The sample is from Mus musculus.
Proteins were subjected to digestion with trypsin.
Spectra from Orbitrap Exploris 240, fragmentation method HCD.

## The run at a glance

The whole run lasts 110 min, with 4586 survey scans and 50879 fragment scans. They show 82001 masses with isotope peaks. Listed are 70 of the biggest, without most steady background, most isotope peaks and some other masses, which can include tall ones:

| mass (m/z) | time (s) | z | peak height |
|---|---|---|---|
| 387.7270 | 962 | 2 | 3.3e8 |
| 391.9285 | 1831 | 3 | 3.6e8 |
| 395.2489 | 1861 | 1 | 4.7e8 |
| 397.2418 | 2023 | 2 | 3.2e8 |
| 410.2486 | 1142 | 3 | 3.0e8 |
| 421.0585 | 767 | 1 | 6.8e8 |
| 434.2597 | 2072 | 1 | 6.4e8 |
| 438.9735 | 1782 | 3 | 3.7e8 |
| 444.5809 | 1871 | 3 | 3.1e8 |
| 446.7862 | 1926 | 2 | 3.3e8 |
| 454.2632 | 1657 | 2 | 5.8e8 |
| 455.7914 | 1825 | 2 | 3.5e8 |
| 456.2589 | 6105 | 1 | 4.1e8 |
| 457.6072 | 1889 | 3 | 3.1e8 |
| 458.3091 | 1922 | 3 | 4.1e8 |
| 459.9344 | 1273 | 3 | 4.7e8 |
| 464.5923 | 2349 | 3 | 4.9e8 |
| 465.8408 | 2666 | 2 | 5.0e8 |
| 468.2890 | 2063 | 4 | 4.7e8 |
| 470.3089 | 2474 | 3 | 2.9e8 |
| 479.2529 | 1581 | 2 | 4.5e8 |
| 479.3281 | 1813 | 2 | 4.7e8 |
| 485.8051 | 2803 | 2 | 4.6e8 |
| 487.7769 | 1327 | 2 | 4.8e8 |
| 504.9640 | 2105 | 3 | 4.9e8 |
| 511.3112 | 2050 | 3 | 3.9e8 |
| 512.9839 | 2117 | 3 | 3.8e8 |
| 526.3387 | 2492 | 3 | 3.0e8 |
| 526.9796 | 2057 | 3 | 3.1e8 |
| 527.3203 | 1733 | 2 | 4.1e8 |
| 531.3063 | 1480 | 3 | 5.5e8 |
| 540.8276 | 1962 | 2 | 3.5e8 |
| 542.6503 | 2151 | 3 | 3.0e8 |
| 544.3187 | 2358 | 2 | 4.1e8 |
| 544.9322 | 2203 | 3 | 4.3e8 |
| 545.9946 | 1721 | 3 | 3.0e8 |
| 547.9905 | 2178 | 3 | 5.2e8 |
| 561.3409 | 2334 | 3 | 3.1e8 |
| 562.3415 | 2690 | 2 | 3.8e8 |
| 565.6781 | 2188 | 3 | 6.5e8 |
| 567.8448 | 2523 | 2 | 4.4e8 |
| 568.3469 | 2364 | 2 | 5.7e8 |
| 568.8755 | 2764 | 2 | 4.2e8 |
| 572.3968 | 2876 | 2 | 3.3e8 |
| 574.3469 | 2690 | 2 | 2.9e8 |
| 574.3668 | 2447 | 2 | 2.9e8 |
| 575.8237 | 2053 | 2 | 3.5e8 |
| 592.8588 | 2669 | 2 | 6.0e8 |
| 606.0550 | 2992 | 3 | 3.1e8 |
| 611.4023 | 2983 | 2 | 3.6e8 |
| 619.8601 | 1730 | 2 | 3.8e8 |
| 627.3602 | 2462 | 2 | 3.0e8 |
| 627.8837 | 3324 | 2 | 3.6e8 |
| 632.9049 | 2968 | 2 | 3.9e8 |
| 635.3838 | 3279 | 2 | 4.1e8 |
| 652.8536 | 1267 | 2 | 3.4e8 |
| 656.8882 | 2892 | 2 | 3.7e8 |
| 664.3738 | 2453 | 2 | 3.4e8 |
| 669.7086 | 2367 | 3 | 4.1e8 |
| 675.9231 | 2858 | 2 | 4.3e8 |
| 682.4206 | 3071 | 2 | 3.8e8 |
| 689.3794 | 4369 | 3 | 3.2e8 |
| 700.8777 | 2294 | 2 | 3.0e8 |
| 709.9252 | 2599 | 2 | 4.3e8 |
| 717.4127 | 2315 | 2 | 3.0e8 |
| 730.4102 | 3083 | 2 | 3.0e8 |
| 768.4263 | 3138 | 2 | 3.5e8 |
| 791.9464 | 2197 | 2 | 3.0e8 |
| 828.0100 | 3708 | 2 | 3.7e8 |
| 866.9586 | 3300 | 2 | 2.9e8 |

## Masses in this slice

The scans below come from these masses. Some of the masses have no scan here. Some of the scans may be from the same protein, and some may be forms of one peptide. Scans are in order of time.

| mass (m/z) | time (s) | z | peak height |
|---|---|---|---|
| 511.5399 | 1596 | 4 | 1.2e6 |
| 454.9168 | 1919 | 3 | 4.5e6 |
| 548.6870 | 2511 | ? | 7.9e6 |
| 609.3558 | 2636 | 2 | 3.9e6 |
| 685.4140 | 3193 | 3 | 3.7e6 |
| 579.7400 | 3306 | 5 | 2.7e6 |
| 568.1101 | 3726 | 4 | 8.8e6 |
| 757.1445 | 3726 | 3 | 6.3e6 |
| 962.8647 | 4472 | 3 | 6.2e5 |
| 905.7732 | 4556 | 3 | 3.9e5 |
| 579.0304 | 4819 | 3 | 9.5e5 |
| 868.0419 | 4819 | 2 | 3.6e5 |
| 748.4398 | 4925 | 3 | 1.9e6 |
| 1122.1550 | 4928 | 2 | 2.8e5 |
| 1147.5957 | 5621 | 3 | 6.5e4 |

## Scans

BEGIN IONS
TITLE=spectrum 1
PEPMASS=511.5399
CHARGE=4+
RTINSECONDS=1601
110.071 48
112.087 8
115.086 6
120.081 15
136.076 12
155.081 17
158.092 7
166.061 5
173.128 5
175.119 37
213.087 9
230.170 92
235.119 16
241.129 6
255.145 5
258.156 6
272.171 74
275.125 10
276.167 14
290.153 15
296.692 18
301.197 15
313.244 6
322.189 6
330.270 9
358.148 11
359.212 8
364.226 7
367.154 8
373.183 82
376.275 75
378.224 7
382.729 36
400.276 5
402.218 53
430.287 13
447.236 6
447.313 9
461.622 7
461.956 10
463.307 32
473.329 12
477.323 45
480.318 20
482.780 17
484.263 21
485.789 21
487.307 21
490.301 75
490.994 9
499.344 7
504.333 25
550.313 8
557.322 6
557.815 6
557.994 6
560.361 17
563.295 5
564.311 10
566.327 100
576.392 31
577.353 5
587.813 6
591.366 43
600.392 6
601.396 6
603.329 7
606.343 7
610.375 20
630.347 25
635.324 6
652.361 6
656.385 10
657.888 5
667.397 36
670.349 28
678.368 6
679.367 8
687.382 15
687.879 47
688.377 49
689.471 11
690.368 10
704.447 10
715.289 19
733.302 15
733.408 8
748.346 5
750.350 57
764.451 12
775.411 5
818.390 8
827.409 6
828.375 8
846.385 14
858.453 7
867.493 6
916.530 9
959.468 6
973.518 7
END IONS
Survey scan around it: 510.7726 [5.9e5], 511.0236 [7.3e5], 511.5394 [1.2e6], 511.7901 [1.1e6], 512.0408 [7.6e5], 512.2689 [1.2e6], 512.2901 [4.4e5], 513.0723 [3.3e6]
Top hit: TRDPHK[+229.1629]YPDISQK[+229.1629]
Estimated probability: 99%
Not ruled out: none
From: Aldehyde oxidase 3 (Aox3, G3X982)
Peak labels:
376.275,y1
504.333,y2
591.366,y3
704.447,y4
916.530,y6
258.156,b2
373.183,b3
482.780,b6^2
322.189,b6^3
564.311,b7^2
670.349,b9^2
447.236,b9^3
487.307,y2-NH3
241.129,b2-NH3
733.408,internal K[+229.1629]YPD
110.071,immonium H
112.087,immonium R-NH3
136.076,immonium Y
230.170,cleaved tag

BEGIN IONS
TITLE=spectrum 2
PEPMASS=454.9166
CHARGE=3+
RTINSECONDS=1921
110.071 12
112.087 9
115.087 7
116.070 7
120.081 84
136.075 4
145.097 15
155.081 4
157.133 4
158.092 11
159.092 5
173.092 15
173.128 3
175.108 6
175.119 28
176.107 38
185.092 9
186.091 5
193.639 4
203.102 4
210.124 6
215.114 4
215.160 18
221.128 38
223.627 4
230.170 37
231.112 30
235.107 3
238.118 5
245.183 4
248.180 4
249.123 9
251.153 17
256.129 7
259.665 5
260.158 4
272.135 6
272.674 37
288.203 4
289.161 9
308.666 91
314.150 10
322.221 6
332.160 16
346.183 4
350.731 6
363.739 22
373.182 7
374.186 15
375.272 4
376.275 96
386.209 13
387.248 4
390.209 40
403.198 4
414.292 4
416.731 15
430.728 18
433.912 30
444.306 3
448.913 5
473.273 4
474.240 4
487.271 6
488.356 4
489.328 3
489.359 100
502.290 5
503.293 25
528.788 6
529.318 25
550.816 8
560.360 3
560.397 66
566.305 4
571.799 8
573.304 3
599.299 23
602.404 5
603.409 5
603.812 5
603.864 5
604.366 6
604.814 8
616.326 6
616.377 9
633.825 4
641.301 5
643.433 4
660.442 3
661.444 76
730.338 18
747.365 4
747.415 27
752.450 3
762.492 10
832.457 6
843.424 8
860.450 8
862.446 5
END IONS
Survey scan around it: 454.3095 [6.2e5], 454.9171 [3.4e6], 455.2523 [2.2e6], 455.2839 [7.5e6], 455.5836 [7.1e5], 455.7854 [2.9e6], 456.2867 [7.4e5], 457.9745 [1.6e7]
Top hit: [+229.1629]-RDDMLITGGR
Estimated probability: 99%
Not ruled out: none
From: Aldehyde oxidase 3 (Aox3, G3X982)
Peak labels:
175.119,y1
289.161,y3
390.209,y4
503.293,y5
616.377,y6
747.415,y7
862.446,y8
193.639,b1^2
251.153,b2^2
616.326,b3
308.666,b3^2
747.365,b4
374.186,b4^2
860.450,b5
430.728,b5^2
487.271,b6^2
566.305,b8^2
158.092,y1-NH3
215.114,y2-NH3
272.135,y3-NH3
373.182,y4-NH3
599.299,b3-NH3
730.338,b4-NH3
843.424,b5-NH3
528.788,b7-H2O^2
832.457,a5
448.913,parent-H2O^3
112.087,immonium R-NH3
230.170,cleaved tag

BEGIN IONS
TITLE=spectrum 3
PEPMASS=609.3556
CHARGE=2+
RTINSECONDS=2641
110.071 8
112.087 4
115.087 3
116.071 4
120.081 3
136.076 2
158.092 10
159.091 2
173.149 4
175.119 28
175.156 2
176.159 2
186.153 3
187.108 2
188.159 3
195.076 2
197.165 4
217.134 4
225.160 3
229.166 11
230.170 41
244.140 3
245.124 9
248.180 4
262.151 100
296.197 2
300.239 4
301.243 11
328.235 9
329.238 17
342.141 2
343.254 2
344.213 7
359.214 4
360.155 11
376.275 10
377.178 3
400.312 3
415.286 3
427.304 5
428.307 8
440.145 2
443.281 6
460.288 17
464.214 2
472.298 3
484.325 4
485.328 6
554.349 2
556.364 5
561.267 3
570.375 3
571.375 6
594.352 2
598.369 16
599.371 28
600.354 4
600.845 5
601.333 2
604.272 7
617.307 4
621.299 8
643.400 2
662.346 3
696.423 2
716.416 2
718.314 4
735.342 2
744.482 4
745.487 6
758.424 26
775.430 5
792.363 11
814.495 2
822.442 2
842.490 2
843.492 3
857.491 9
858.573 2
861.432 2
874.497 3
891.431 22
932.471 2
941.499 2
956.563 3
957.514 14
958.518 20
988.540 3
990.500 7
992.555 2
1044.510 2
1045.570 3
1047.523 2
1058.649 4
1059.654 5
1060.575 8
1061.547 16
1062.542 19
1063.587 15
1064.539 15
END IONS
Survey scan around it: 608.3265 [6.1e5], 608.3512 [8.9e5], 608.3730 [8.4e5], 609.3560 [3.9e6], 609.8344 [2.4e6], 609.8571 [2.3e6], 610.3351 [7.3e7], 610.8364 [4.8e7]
Top hit: [+229.1629]-NVLSDVVSR
Estimated probability: 99%
Not ruled out: none
From: Aldehyde oxidase 3 (Aox3, G3X982)
Peak labels:
175.119,y1
262.151,y2
460.288,y4
662.346,y6
775.430,y7
874.497,y8
344.213,b1
443.281,b2
556.364,b3
643.400,b4
758.424,b5
857.491,b6
956.563,b7
158.092,y1-NH3
244.140,y2-H2O
245.124,y2-NH3
415.286,a2
600.354,parent-H2O^2
600.845,parent-NH3^2
112.087,immonium R-NH3
230.170,cleaved tag
Likely interfering peptide: [+229.1629]-VVGNPFDSR, charge 2, m/z 610.33; its peaks: y3 377.178, b2 428.307, b3 485.328, b4 599.371, y5 621.299, b5 696.423, y6 735.342, y7 792.363, b6 843.492, y8 891.431, b7 958.518

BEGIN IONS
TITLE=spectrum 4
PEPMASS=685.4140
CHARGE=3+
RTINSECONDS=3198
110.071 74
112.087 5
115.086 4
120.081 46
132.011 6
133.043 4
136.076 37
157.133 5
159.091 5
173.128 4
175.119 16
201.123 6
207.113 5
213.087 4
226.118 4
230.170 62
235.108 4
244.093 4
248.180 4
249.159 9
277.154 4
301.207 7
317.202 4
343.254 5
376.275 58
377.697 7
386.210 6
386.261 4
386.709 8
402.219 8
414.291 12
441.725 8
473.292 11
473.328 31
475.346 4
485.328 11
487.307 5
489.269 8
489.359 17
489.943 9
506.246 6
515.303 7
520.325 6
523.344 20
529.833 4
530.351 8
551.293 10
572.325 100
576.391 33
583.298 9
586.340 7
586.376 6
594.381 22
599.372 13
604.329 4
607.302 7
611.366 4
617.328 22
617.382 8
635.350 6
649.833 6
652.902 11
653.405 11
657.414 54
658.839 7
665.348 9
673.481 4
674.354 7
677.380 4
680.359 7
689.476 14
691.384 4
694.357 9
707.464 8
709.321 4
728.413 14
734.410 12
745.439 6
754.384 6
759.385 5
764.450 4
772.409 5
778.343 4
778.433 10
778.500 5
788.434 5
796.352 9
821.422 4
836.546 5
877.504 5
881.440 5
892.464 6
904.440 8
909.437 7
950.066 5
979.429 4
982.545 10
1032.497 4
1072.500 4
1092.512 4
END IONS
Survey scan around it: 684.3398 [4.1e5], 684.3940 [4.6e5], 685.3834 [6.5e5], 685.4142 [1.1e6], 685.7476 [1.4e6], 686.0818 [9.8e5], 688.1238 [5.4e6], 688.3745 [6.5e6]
Top hit: [+229.1629]-EK[+229.1629]TQIYC[+57.0215]ALLK[+229.1629]
Estimated probability: 90%
Not ruled out: none
From: Aldehyde oxidase 3 (Aox3, G3X982)
Peak labels:
376.275,y1
489.359,y2
673.481,y4
473.292,b4^2
529.833,b5^2
611.366,b6^2
691.384,b7^2
133.043,immonium C(cam)
136.076,immonium Y
230.170,cleaved tag

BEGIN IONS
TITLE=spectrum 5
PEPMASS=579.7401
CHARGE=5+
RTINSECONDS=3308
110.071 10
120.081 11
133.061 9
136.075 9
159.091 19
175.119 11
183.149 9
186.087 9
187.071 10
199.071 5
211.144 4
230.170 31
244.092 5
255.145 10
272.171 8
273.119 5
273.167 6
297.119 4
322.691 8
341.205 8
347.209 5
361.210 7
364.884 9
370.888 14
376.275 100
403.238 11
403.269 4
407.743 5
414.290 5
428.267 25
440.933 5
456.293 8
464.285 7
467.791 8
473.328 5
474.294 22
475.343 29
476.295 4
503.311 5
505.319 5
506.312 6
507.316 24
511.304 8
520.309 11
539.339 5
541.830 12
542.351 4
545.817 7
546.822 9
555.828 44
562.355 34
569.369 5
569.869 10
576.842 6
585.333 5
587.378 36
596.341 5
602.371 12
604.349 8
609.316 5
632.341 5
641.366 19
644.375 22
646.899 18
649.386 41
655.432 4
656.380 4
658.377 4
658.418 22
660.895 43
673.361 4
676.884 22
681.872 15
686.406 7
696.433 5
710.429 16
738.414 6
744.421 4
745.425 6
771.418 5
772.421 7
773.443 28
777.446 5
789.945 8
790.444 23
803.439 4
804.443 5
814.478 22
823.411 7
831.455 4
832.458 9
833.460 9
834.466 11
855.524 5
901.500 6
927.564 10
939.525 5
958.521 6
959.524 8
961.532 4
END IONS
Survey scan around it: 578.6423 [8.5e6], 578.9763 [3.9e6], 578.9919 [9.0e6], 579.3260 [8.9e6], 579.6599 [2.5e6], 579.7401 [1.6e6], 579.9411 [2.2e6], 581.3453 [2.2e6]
Top hit: [+229.1629]-MK[+229.1629]HPSAPLVIGNTYLGLHMK[+229.1629]
Estimated probability: 99%
Not ruled out: none
From: Aldehyde oxidase 3 (Aox3, G3X982)
Peak labels:
376.275,y1
507.316,y2
644.375,y3
322.691,y3^2
814.478,y5
407.743,y5^2
927.564,y6
464.285,y6^2
545.817,y7^2
596.341,y8^2
681.872,y10^2
738.414,y11^2
361.210,b1
855.524,b3
428.267,b3^2
520.309,b5^2
347.209,b5^3
555.828,b6^2
370.888,b6^3
604.349,b7^2
403.238,b7^3
660.895,b8^2
440.933,b8^3
710.429,b9^2
673.361,y10-NH3^2
467.791,b4-H2O^2
511.304,b5-H2O^2
546.822,b6-H2O^2
273.119,internal GNT
110.071,immonium H
136.075,immonium Y
230.170,cleaved tag

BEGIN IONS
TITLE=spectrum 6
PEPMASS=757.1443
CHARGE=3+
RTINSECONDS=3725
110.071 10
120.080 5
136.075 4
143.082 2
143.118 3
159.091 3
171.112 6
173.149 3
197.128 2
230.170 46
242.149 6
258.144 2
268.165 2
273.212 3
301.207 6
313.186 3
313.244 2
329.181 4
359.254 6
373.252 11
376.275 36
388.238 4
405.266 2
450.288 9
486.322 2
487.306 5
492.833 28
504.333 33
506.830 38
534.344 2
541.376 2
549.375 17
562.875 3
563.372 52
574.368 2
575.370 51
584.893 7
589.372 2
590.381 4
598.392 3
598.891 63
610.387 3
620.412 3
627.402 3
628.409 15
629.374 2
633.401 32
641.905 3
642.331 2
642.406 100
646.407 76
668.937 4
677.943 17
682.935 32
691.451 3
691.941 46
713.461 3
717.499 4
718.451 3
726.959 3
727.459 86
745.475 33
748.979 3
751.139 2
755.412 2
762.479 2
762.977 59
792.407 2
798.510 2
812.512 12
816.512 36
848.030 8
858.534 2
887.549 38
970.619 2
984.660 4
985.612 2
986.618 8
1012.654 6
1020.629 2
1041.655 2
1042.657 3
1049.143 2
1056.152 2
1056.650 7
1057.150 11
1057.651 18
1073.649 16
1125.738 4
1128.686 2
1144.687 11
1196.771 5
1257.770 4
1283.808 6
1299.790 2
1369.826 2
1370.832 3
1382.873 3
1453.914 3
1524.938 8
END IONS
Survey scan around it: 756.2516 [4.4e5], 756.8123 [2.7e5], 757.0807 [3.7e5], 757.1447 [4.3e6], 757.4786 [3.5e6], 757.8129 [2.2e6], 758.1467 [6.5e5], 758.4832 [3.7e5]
Top hit: [+229.1629]-ASK[+229.1629]PGLLASVAAVAAQK[+229.1629]
Estimated probability: 99%
Not ruled out: none
From: Aldehyde oxidase 3 (Aox3, G3X982)
Peak labels:
376.275,y1
504.333,y2
575.370,y3
646.407,y4
745.475,y5
816.512,y6
887.549,y7
986.618,y8
1073.649,y9
1144.687,y10
1257.770,y11
301.207,b1
388.238,b2
373.252,b3^2
450.288,b5^2
1012.654,b6
506.830,b6^2
1125.738,b7
563.372,b7^2
1196.771,b8
598.891,b8^2
1283.808,b9
642.406,b9^2
1382.873,b10
691.941,b10^2
1453.914,b11
727.459,b11^2
1524.938,b12
762.977,b12^2
812.512,b13^2
848.030,b14^2
486.322,y2-H2O
487.306,y2-NH3
629.374,y4-NH3
590.381,b8-NH3^2
633.401,b9-H2O^2
682.935,b10-H2O^2
718.451,b11-H2O^2
273.212,a1
717.499,a3
984.660,a6
751.139,parent-H2O^3
143.082,internal AA
143.118,internal GL-CO
171.112,internal GL
242.149,internal VAA
258.144,internal ASV
268.165,internal PGL
313.186,internal AAVA
329.181,internal ASVA
230.170,cleaved tag

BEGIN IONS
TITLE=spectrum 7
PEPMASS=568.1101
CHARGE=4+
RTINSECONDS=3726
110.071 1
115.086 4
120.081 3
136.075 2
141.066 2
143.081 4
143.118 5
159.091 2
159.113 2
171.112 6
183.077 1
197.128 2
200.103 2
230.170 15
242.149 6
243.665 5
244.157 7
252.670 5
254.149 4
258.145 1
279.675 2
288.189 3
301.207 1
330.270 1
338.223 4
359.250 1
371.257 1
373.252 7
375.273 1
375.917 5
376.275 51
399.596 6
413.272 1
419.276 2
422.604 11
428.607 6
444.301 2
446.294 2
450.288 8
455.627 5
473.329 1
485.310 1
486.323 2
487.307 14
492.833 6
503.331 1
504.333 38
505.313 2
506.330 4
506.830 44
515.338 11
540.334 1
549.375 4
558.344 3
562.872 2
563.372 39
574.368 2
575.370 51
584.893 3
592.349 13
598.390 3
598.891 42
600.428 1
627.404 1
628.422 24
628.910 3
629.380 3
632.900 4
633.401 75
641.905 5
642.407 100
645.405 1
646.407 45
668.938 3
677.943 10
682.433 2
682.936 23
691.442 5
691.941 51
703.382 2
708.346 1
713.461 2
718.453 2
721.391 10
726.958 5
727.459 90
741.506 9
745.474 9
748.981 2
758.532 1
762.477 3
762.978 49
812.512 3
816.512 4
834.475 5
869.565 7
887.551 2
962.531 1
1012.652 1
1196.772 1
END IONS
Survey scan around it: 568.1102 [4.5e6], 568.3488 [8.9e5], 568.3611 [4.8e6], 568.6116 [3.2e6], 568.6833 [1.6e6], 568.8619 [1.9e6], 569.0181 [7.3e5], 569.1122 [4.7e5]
Same neutral mass as scan 6, in a different charge state and at about the same time. Shared peaks include that scan's b13^2, y1, y2, y3, y4, y5, y6 and y7.
Top hit: [+229.1629]-ASK[+229.1629]PGLLASVAAVAAQK[+229.1629]
Estimated probability: 99%
Not ruled out: none
From: Aldehyde oxidase 3 (Aox3, G3X982)
Peak labels:
376.275,y1
504.333,y2
252.670,y2^2
575.370,y3
288.189,y3^2
646.407,y4
745.474,y5
816.512,y6
887.551,y7
301.207,b1
373.252,b3^2
450.288,b5^2
1012.652,b6
506.830,b6^2
563.372,b7^2
1196.772,b8
598.891,b8^2
642.407,b9^2
691.941,b10^2
727.459,b11^2
762.978,b12^2
812.512,b13^2
359.250,y1-NH3
486.323,y2-H2O
487.307,y2-NH3
244.157,y2-NH3^2
558.344,y3-NH3
279.675,y3-NH3^2
633.401,b9-H2O^2
682.936,b10-H2O^2
718.453,b11-H2O^2
115.086,internal AA-CO
143.081,internal AA
143.118,internal GL-CO
171.112,internal GL
200.103,internal AQ
242.149,internal VAA
258.145,internal ASV
230.170,cleaved tag

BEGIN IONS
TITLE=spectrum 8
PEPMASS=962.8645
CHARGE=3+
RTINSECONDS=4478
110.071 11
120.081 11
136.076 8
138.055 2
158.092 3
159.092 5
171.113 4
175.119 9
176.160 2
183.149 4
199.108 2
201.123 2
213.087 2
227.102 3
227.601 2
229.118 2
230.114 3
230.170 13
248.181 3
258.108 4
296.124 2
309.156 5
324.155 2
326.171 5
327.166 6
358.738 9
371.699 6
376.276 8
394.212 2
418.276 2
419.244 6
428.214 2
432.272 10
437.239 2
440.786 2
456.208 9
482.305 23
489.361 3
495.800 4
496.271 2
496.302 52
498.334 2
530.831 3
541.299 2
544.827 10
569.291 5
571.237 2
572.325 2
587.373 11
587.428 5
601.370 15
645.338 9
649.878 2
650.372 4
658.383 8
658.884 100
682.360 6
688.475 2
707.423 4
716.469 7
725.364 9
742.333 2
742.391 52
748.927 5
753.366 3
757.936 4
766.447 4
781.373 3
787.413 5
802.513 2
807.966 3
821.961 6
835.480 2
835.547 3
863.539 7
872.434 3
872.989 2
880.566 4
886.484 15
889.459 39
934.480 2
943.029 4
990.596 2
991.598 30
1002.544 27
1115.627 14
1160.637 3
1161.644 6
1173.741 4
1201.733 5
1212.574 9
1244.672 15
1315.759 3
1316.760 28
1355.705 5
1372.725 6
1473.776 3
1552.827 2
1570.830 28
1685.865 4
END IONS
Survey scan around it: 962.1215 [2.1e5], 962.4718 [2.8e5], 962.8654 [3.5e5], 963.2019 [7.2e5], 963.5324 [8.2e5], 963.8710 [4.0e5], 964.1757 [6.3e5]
Top hit: [+229.1629]-K[+229.1629]EFQPLDPTQELIFPPELMR
Estimated probability: 99%
Not ruled out: none
From: Aldehyde oxidase 3 (Aox3, G3X982)
Peak labels:
175.119,y1
419.244,y3
645.338,y5
742.391,y6
371.699,y6^2
889.459,y7
1002.544,y8
1115.627,y9
1244.672,y10
1372.725,y11
1473.776,y12
1570.830,y13
1685.865,y14
587.428,b1
716.469,b2
358.738,b2^2
863.539,b3
432.272,b3^2
991.598,b4
496.302,b4^2
544.827,b5^2
1201.733,b6
601.370,b6^2
1316.760,b7
658.884,b7^2
757.936,b9^2
821.961,b10^2
886.484,b11^2
943.029,b12^2
158.092,y1-NH3
725.364,y6-NH3
872.434,y7-NH3
1355.705,y11-NH3
1552.827,y13-H2O
649.878,b7-H2O^2
650.372,b7-NH3^2
748.927,b9-H2O^2
1161.644,b16-NH3^2
688.475,a2
835.547,a3
1173.741,a6
171.113,internal PT-CO
199.108,internal PT
201.123,internal LD-CO
213.087,internal DP
227.102,internal PE
229.118,internal LD
230.114,internal TQ
258.108,internal QE
309.156,internal PTQ-H2O
324.155,internal PPE
326.171,internal PLD
327.166,internal PTQ
437.239,internal PPEL
456.208,internal PTQE
569.291,internal PTQEL
120.081,immonium F
230.170,cleaved tag

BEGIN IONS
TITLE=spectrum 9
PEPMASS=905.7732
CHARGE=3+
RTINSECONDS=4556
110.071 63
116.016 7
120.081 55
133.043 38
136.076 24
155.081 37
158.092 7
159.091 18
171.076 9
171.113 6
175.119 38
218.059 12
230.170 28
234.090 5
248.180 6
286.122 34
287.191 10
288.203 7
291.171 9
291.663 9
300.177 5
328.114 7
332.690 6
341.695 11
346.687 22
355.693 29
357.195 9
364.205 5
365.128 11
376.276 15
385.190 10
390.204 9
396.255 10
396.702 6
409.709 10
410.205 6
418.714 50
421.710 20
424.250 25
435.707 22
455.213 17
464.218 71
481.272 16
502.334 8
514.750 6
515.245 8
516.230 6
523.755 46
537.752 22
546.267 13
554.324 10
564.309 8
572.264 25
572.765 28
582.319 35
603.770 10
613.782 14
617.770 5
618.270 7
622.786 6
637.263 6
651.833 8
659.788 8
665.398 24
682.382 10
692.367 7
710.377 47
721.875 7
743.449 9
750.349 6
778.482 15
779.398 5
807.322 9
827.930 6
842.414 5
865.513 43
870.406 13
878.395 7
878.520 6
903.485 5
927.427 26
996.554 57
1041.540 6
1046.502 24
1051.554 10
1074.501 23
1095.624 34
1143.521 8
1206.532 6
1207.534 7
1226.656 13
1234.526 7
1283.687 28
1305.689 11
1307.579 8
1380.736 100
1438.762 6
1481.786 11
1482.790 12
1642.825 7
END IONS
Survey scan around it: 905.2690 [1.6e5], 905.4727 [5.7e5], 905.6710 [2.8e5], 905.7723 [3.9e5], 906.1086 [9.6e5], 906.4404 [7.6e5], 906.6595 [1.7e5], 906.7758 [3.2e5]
Top hit: [+229.1629]-GHGTQC[+57.0215]GFC[+57.0215]TPGMVMSIYTLLR
Estimated probability: 99%
Not ruled out: none
From: Aldehyde oxidase 3 (Aox3, G3X982)
Peak labels:
175.119,y1
288.203,y2
502.334,y4
665.398,y5
778.482,y6
865.513,y7
996.554,y8
1095.624,y9
1226.656,y10
1283.687,y11
1380.736,y12
1481.786,y13
287.191,b1
424.250,b2
481.272,b3
582.319,b4
291.663,b4^2
710.377,b5
355.693,b5^2
870.406,b6
435.707,b6^2
927.427,b7
464.218,b7^2
1074.501,b8
537.752,b8^2
1234.526,b9
617.770,b9^2
158.092,y1-NH3
564.309,b4-H2O
692.367,b5-H2O
346.687,b5-H2O^2
455.213,b7-H2O^2
396.255,a2
554.324,a4
682.382,a5
842.414,a6
1046.502,a8
1206.532,a9
155.081,internal PG
218.059,internal C[+57.0215]G
286.122,internal PGM
365.128,internal C[+57.0215]GF
385.190,internal PGMV
516.230,internal PGMVM
110.071,immonium H
120.081,immonium F
133.043,immonium C(cam)
136.076,immonium Y
230.170,cleaved tag
618.270,b9^2 13C
1207.534,a9 13C
1482.790,y13 13C

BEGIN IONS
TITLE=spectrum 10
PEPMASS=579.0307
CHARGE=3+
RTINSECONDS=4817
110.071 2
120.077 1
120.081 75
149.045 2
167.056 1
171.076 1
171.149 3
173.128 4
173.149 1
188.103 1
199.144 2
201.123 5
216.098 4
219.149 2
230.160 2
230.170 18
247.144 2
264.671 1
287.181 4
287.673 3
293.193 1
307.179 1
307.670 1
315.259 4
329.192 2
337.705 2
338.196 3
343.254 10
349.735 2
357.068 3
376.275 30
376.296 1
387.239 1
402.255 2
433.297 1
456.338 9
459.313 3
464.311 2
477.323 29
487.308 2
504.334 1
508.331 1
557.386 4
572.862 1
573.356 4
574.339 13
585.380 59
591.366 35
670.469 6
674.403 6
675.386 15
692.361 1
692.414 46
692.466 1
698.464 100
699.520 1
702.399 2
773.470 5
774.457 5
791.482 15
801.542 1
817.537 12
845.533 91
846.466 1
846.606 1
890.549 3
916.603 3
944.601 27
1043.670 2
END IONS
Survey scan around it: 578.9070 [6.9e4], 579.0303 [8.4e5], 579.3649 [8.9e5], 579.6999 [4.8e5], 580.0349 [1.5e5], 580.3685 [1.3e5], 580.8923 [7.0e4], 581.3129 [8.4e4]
Top hit: [+229.1629]-ILELFVVTNTK[+229.1629]
Estimated probability: 99%
Not ruled out: none
From: Aldehyde oxidase 3 (Aox3, G3X982)
Peak labels:
376.275,y1
477.323,y2
591.366,y3
692.414,y4
791.482,y5
890.549,y6
343.254,b1
456.338,b2
585.380,b3
698.464,b4
845.533,b5
944.601,b6
1043.670,b7
459.313,y2-H2O
230.160,y2-H2O^2
574.339,y3-NH3
287.181,y3-H2O^2
287.673,y3-NH3^2
674.403,y4-H2O
675.386,y4-NH3
337.705,y4-H2O^2
338.196,y4-NH3^2
773.470,y5-H2O
774.457,y5-NH3
387.239,y5-H2O^2
315.259,a1
557.386,a3
670.469,a4
817.537,a5
916.603,a6
573.356,parent-NH3^3
171.149,internal VV-CO
173.128,internal VT-CO
188.103,internal TN-CO
199.144,internal VV
201.123,internal VT
216.098,internal TN
219.149,internal FV-CO
247.144,internal FV
120.081,immonium F
230.170,cleaved tag

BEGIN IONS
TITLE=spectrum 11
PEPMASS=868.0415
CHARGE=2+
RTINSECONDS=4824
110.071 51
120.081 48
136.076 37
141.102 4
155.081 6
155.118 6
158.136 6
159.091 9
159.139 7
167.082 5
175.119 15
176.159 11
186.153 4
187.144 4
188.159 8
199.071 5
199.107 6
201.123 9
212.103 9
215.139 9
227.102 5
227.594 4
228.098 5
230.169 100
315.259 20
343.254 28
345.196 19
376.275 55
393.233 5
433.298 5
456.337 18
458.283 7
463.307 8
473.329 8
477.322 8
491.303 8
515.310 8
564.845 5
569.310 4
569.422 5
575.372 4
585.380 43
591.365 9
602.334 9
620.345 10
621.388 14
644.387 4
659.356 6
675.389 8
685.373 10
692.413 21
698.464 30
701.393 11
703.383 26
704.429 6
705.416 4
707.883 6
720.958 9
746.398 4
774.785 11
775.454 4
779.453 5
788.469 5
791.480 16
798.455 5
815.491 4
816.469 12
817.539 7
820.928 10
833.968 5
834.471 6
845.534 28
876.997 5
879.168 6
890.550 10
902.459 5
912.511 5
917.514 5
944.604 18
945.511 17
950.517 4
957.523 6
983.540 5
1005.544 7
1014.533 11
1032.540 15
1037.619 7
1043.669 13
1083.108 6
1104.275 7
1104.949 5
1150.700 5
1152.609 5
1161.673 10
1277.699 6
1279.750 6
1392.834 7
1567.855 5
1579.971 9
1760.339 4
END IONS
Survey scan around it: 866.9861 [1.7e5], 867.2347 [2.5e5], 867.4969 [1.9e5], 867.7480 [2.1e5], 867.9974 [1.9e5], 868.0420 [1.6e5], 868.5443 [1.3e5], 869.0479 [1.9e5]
Same neutral mass as scan 10, in a different charge state and at about the same time. The peaks in common include that scan's b6, b7, y1, y2, y3, y4, y5 and y6.
Top hit: [+229.1629]-ILELFVVTNTK[+229.1629]
Estimated probability: 99%
Not ruled out: none
From: Aldehyde oxidase 3 (Aox3, G3X982)
Peak labels:
376.275,y1
477.322,y2
591.365,y3
692.413,y4
791.480,y5
890.550,y6
1037.619,y7
1150.700,y8
1279.750,y9
1392.834,y10
343.254,b1
456.337,b2
585.380,b3
698.464,b4
845.534,b5
944.604,b6
1043.669,b7
675.389,y4-NH3
315.259,a1
817.539,a5
120.081,immonium F
230.169,cleaved tag

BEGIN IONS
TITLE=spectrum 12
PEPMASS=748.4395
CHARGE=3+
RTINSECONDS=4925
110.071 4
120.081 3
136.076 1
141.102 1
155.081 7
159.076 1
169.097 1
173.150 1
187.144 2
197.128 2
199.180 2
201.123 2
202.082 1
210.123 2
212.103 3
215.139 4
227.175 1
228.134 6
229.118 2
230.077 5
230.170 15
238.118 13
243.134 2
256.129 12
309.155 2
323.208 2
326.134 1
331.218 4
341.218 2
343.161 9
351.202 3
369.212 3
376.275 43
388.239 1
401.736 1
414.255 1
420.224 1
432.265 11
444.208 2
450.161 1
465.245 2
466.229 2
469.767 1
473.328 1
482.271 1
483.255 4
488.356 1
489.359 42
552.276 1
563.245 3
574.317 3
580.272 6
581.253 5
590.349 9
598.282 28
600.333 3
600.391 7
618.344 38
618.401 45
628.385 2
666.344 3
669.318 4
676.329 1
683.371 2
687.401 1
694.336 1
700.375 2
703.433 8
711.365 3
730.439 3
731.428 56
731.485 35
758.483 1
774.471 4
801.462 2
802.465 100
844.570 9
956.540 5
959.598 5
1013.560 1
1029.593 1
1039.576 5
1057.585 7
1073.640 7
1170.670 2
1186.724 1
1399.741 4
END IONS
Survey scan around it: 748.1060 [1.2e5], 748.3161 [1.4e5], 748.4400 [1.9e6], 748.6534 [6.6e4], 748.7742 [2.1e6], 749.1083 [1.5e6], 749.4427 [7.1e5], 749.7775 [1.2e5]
Top hit: [+229.1629]-TTWIAPGTLNDLLELK[+229.1629]
Estimated probability: 99%
Not ruled out: none
From: Aldehyde oxidase 3 (Aox3, G3X982)
Peak labels:
376.275,y1
489.359,y2
618.401,y3
731.485,y4
844.570,y5
959.598,y6
1073.640,y7
1186.724,y8
331.218,b1
432.265,b2
618.344,b3
731.428,b4
802.465,b5
956.540,b7
1057.585,b8
1170.670,b9
1399.741,b11
600.391,y3-H2O
414.255,b2-H2O
600.333,b3-H2O
1039.576,b8-H2O
590.349,a3
703.433,a4
774.471,a5
1029.593,a8
141.102,internal AP-CO
155.081,internal PG
159.076,internal GT
169.097,internal AP
187.144,internal TL-CO
197.128,internal TL-H2O
199.180,internal LL-CO
201.123,internal DL-CO
202.082,internal ND-CO
215.139,internal TL
227.175,internal LL
228.134,internal LN
229.118,internal DL
230.077,internal ND
238.118,internal PGT-H2O
243.134,internal LE
256.129,internal PGT
343.161,internal LND
369.212,internal PGTL
444.208,internal TLND
483.255,internal PGTLN
598.282,internal PGTLND
230.170,cleaved tag

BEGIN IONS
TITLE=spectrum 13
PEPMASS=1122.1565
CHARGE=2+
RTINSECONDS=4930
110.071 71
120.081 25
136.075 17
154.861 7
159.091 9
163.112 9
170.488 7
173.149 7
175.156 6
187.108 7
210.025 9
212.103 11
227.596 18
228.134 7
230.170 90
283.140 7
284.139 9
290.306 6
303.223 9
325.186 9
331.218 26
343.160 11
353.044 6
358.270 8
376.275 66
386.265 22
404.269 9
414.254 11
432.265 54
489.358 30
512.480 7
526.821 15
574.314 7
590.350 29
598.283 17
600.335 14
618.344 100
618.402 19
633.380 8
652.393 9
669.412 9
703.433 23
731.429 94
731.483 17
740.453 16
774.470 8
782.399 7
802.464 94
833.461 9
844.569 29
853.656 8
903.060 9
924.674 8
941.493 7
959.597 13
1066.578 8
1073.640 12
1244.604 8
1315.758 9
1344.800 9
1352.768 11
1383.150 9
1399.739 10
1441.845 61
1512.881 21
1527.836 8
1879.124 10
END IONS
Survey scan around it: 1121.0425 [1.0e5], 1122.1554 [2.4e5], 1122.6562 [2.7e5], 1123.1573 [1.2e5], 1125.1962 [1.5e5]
The same neutral mass as scan 12, at another charge and at about the same time. The peaks in common include that scan's b11, y1, y2, y3, y4, y5, y6 and y7.
Top hit: [+229.1629]-TTWIAPGTLNDLLELK[+229.1629]
Estimated probability: 99%
Not ruled out: none
From: Aldehyde oxidase 3 (Aox3, G3X982)
Peak labels:
376.275,y1
489.358,y2
618.402,y3
731.483,y4
844.569,y5
959.597,y6
1073.640,y7
1344.800,y10
1441.845,y11
1512.881,y12
331.218,b1
432.265,b2
618.344,b3
731.429,b4
802.464,b5
1399.739,b11
414.254,b2-H2O
600.335,b3-H2O
303.223,a1
404.269,a2
590.350,a3
703.433,a4
774.470,a5
228.134,internal LN
343.160,internal LND
598.283,internal PGTLND
159.091,immonium W
230.170,cleaved tag

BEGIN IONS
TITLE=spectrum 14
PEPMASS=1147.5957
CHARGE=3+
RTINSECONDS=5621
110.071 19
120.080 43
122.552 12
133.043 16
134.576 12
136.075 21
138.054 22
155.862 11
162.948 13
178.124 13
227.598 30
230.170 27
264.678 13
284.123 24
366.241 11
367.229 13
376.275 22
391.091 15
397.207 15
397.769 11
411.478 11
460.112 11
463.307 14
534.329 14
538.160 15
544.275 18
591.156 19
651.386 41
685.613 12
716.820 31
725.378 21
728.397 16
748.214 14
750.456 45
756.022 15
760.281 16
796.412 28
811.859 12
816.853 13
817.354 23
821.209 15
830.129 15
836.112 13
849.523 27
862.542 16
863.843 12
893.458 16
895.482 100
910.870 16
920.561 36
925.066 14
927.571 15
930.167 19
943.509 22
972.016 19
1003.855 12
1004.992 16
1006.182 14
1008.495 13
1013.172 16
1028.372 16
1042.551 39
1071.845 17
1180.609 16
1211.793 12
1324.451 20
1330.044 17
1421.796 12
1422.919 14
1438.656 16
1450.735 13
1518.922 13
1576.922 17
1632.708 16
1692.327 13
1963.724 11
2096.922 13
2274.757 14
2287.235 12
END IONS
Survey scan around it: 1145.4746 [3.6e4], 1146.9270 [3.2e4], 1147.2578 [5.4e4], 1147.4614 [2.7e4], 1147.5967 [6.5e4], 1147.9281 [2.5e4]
Top hit: [+229.1629]-HATGEAVFC[+57.0215]DDMSVLPGELFLAVVTSSK[+229.1629] via the M+2 peak
Estimated probability: 99%
Not ruled out: none
From: Aldehyde oxidase 3 (Aox3, G3X982)
Peak labels:
376.275,y1
463.307,y2
651.386,y4
750.456,y5
849.523,y6
920.561,y7
1576.922,y13
1450.735,y25^2
367.229,b1
725.378,b5
796.412,b6
895.482,b7
1042.551,b8
716.820,b11^2
1632.708,b13-H2O
816.853,b13-H2O^2
284.123,internal PGE
391.091,internal C[+57.0215]DD
397.207,internal LPGE
538.160,internal FC[+57.0215]DD
544.275,internal PGELF
110.071,immonium H
120.080,immonium F
133.043,immonium C(cam)
230.170,cleaved tag
817.354,b13-H2O^2 13C

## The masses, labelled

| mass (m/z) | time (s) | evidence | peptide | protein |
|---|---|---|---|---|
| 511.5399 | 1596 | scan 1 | TRDPHK[+229.1629]YPDISQK[+229.1629] | Aox3 |
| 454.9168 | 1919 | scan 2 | [+229.1629]-RDDMLITGGR | Aox3 |
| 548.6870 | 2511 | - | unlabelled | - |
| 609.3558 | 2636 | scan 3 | [+229.1629]-NVLSDVVSR | Aox3 |
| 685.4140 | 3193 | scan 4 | [+229.1629]-EK[+229.1629]TQIYC[+57.0215]ALLK[+229.1629] | Aox3 |
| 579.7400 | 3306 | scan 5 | [+229.1629]-MK[+229.1629]HPSAPLVIGNTYLGLHMK[+229.1629] | Aox3 |
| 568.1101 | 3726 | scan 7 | [+229.1629]-ASK[+229.1629]PGLLASVAAVAAQK[+229.1629] | Aox3 |
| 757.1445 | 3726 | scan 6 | [+229.1629]-ASK[+229.1629]PGLLASVAAVAAQK[+229.1629] | Aox3 |
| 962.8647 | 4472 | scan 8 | [+229.1629]-K[+229.1629]EFQPLDPTQELIFPPELMR | Aox3 |
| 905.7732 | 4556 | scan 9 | [+229.1629]-GHGTQC[+57.0215]GFC[+57.0215]TPGMVMSIYTLLR | Aox3 |
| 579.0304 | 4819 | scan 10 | [+229.1629]-ILELFVVTNTK[+229.1629] | Aox3 |
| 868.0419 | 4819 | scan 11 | [+229.1629]-ILELFVVTNTK[+229.1629] | Aox3 |
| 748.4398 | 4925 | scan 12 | [+229.1629]-TTWIAPGTLNDLLELK[+229.1629] | Aox3 |
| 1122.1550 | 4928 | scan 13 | [+229.1629]-TTWIAPGTLNDLLELK[+229.1629] | Aox3 |
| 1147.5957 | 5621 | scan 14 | [+229.1629]-HATGEAVFC[+57.0215]DDMSVLPGELFLAVVTSSK[+229.1629] via the M+2 peak | Aox3 |

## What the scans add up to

- Scans 1, 2, 3, 4, 5, 6, 7, 8, 9, 10, 11, 12, 13 and 14: 11 peptides of Aldehyde oxidase 3 (Aox3, G3X982). These scans cover residues 112-133, 205-224, 241-276, 291-301, 317-325, 329-339, 536-548, 592-619, 807-823 and 835-844 of its 1335 residues.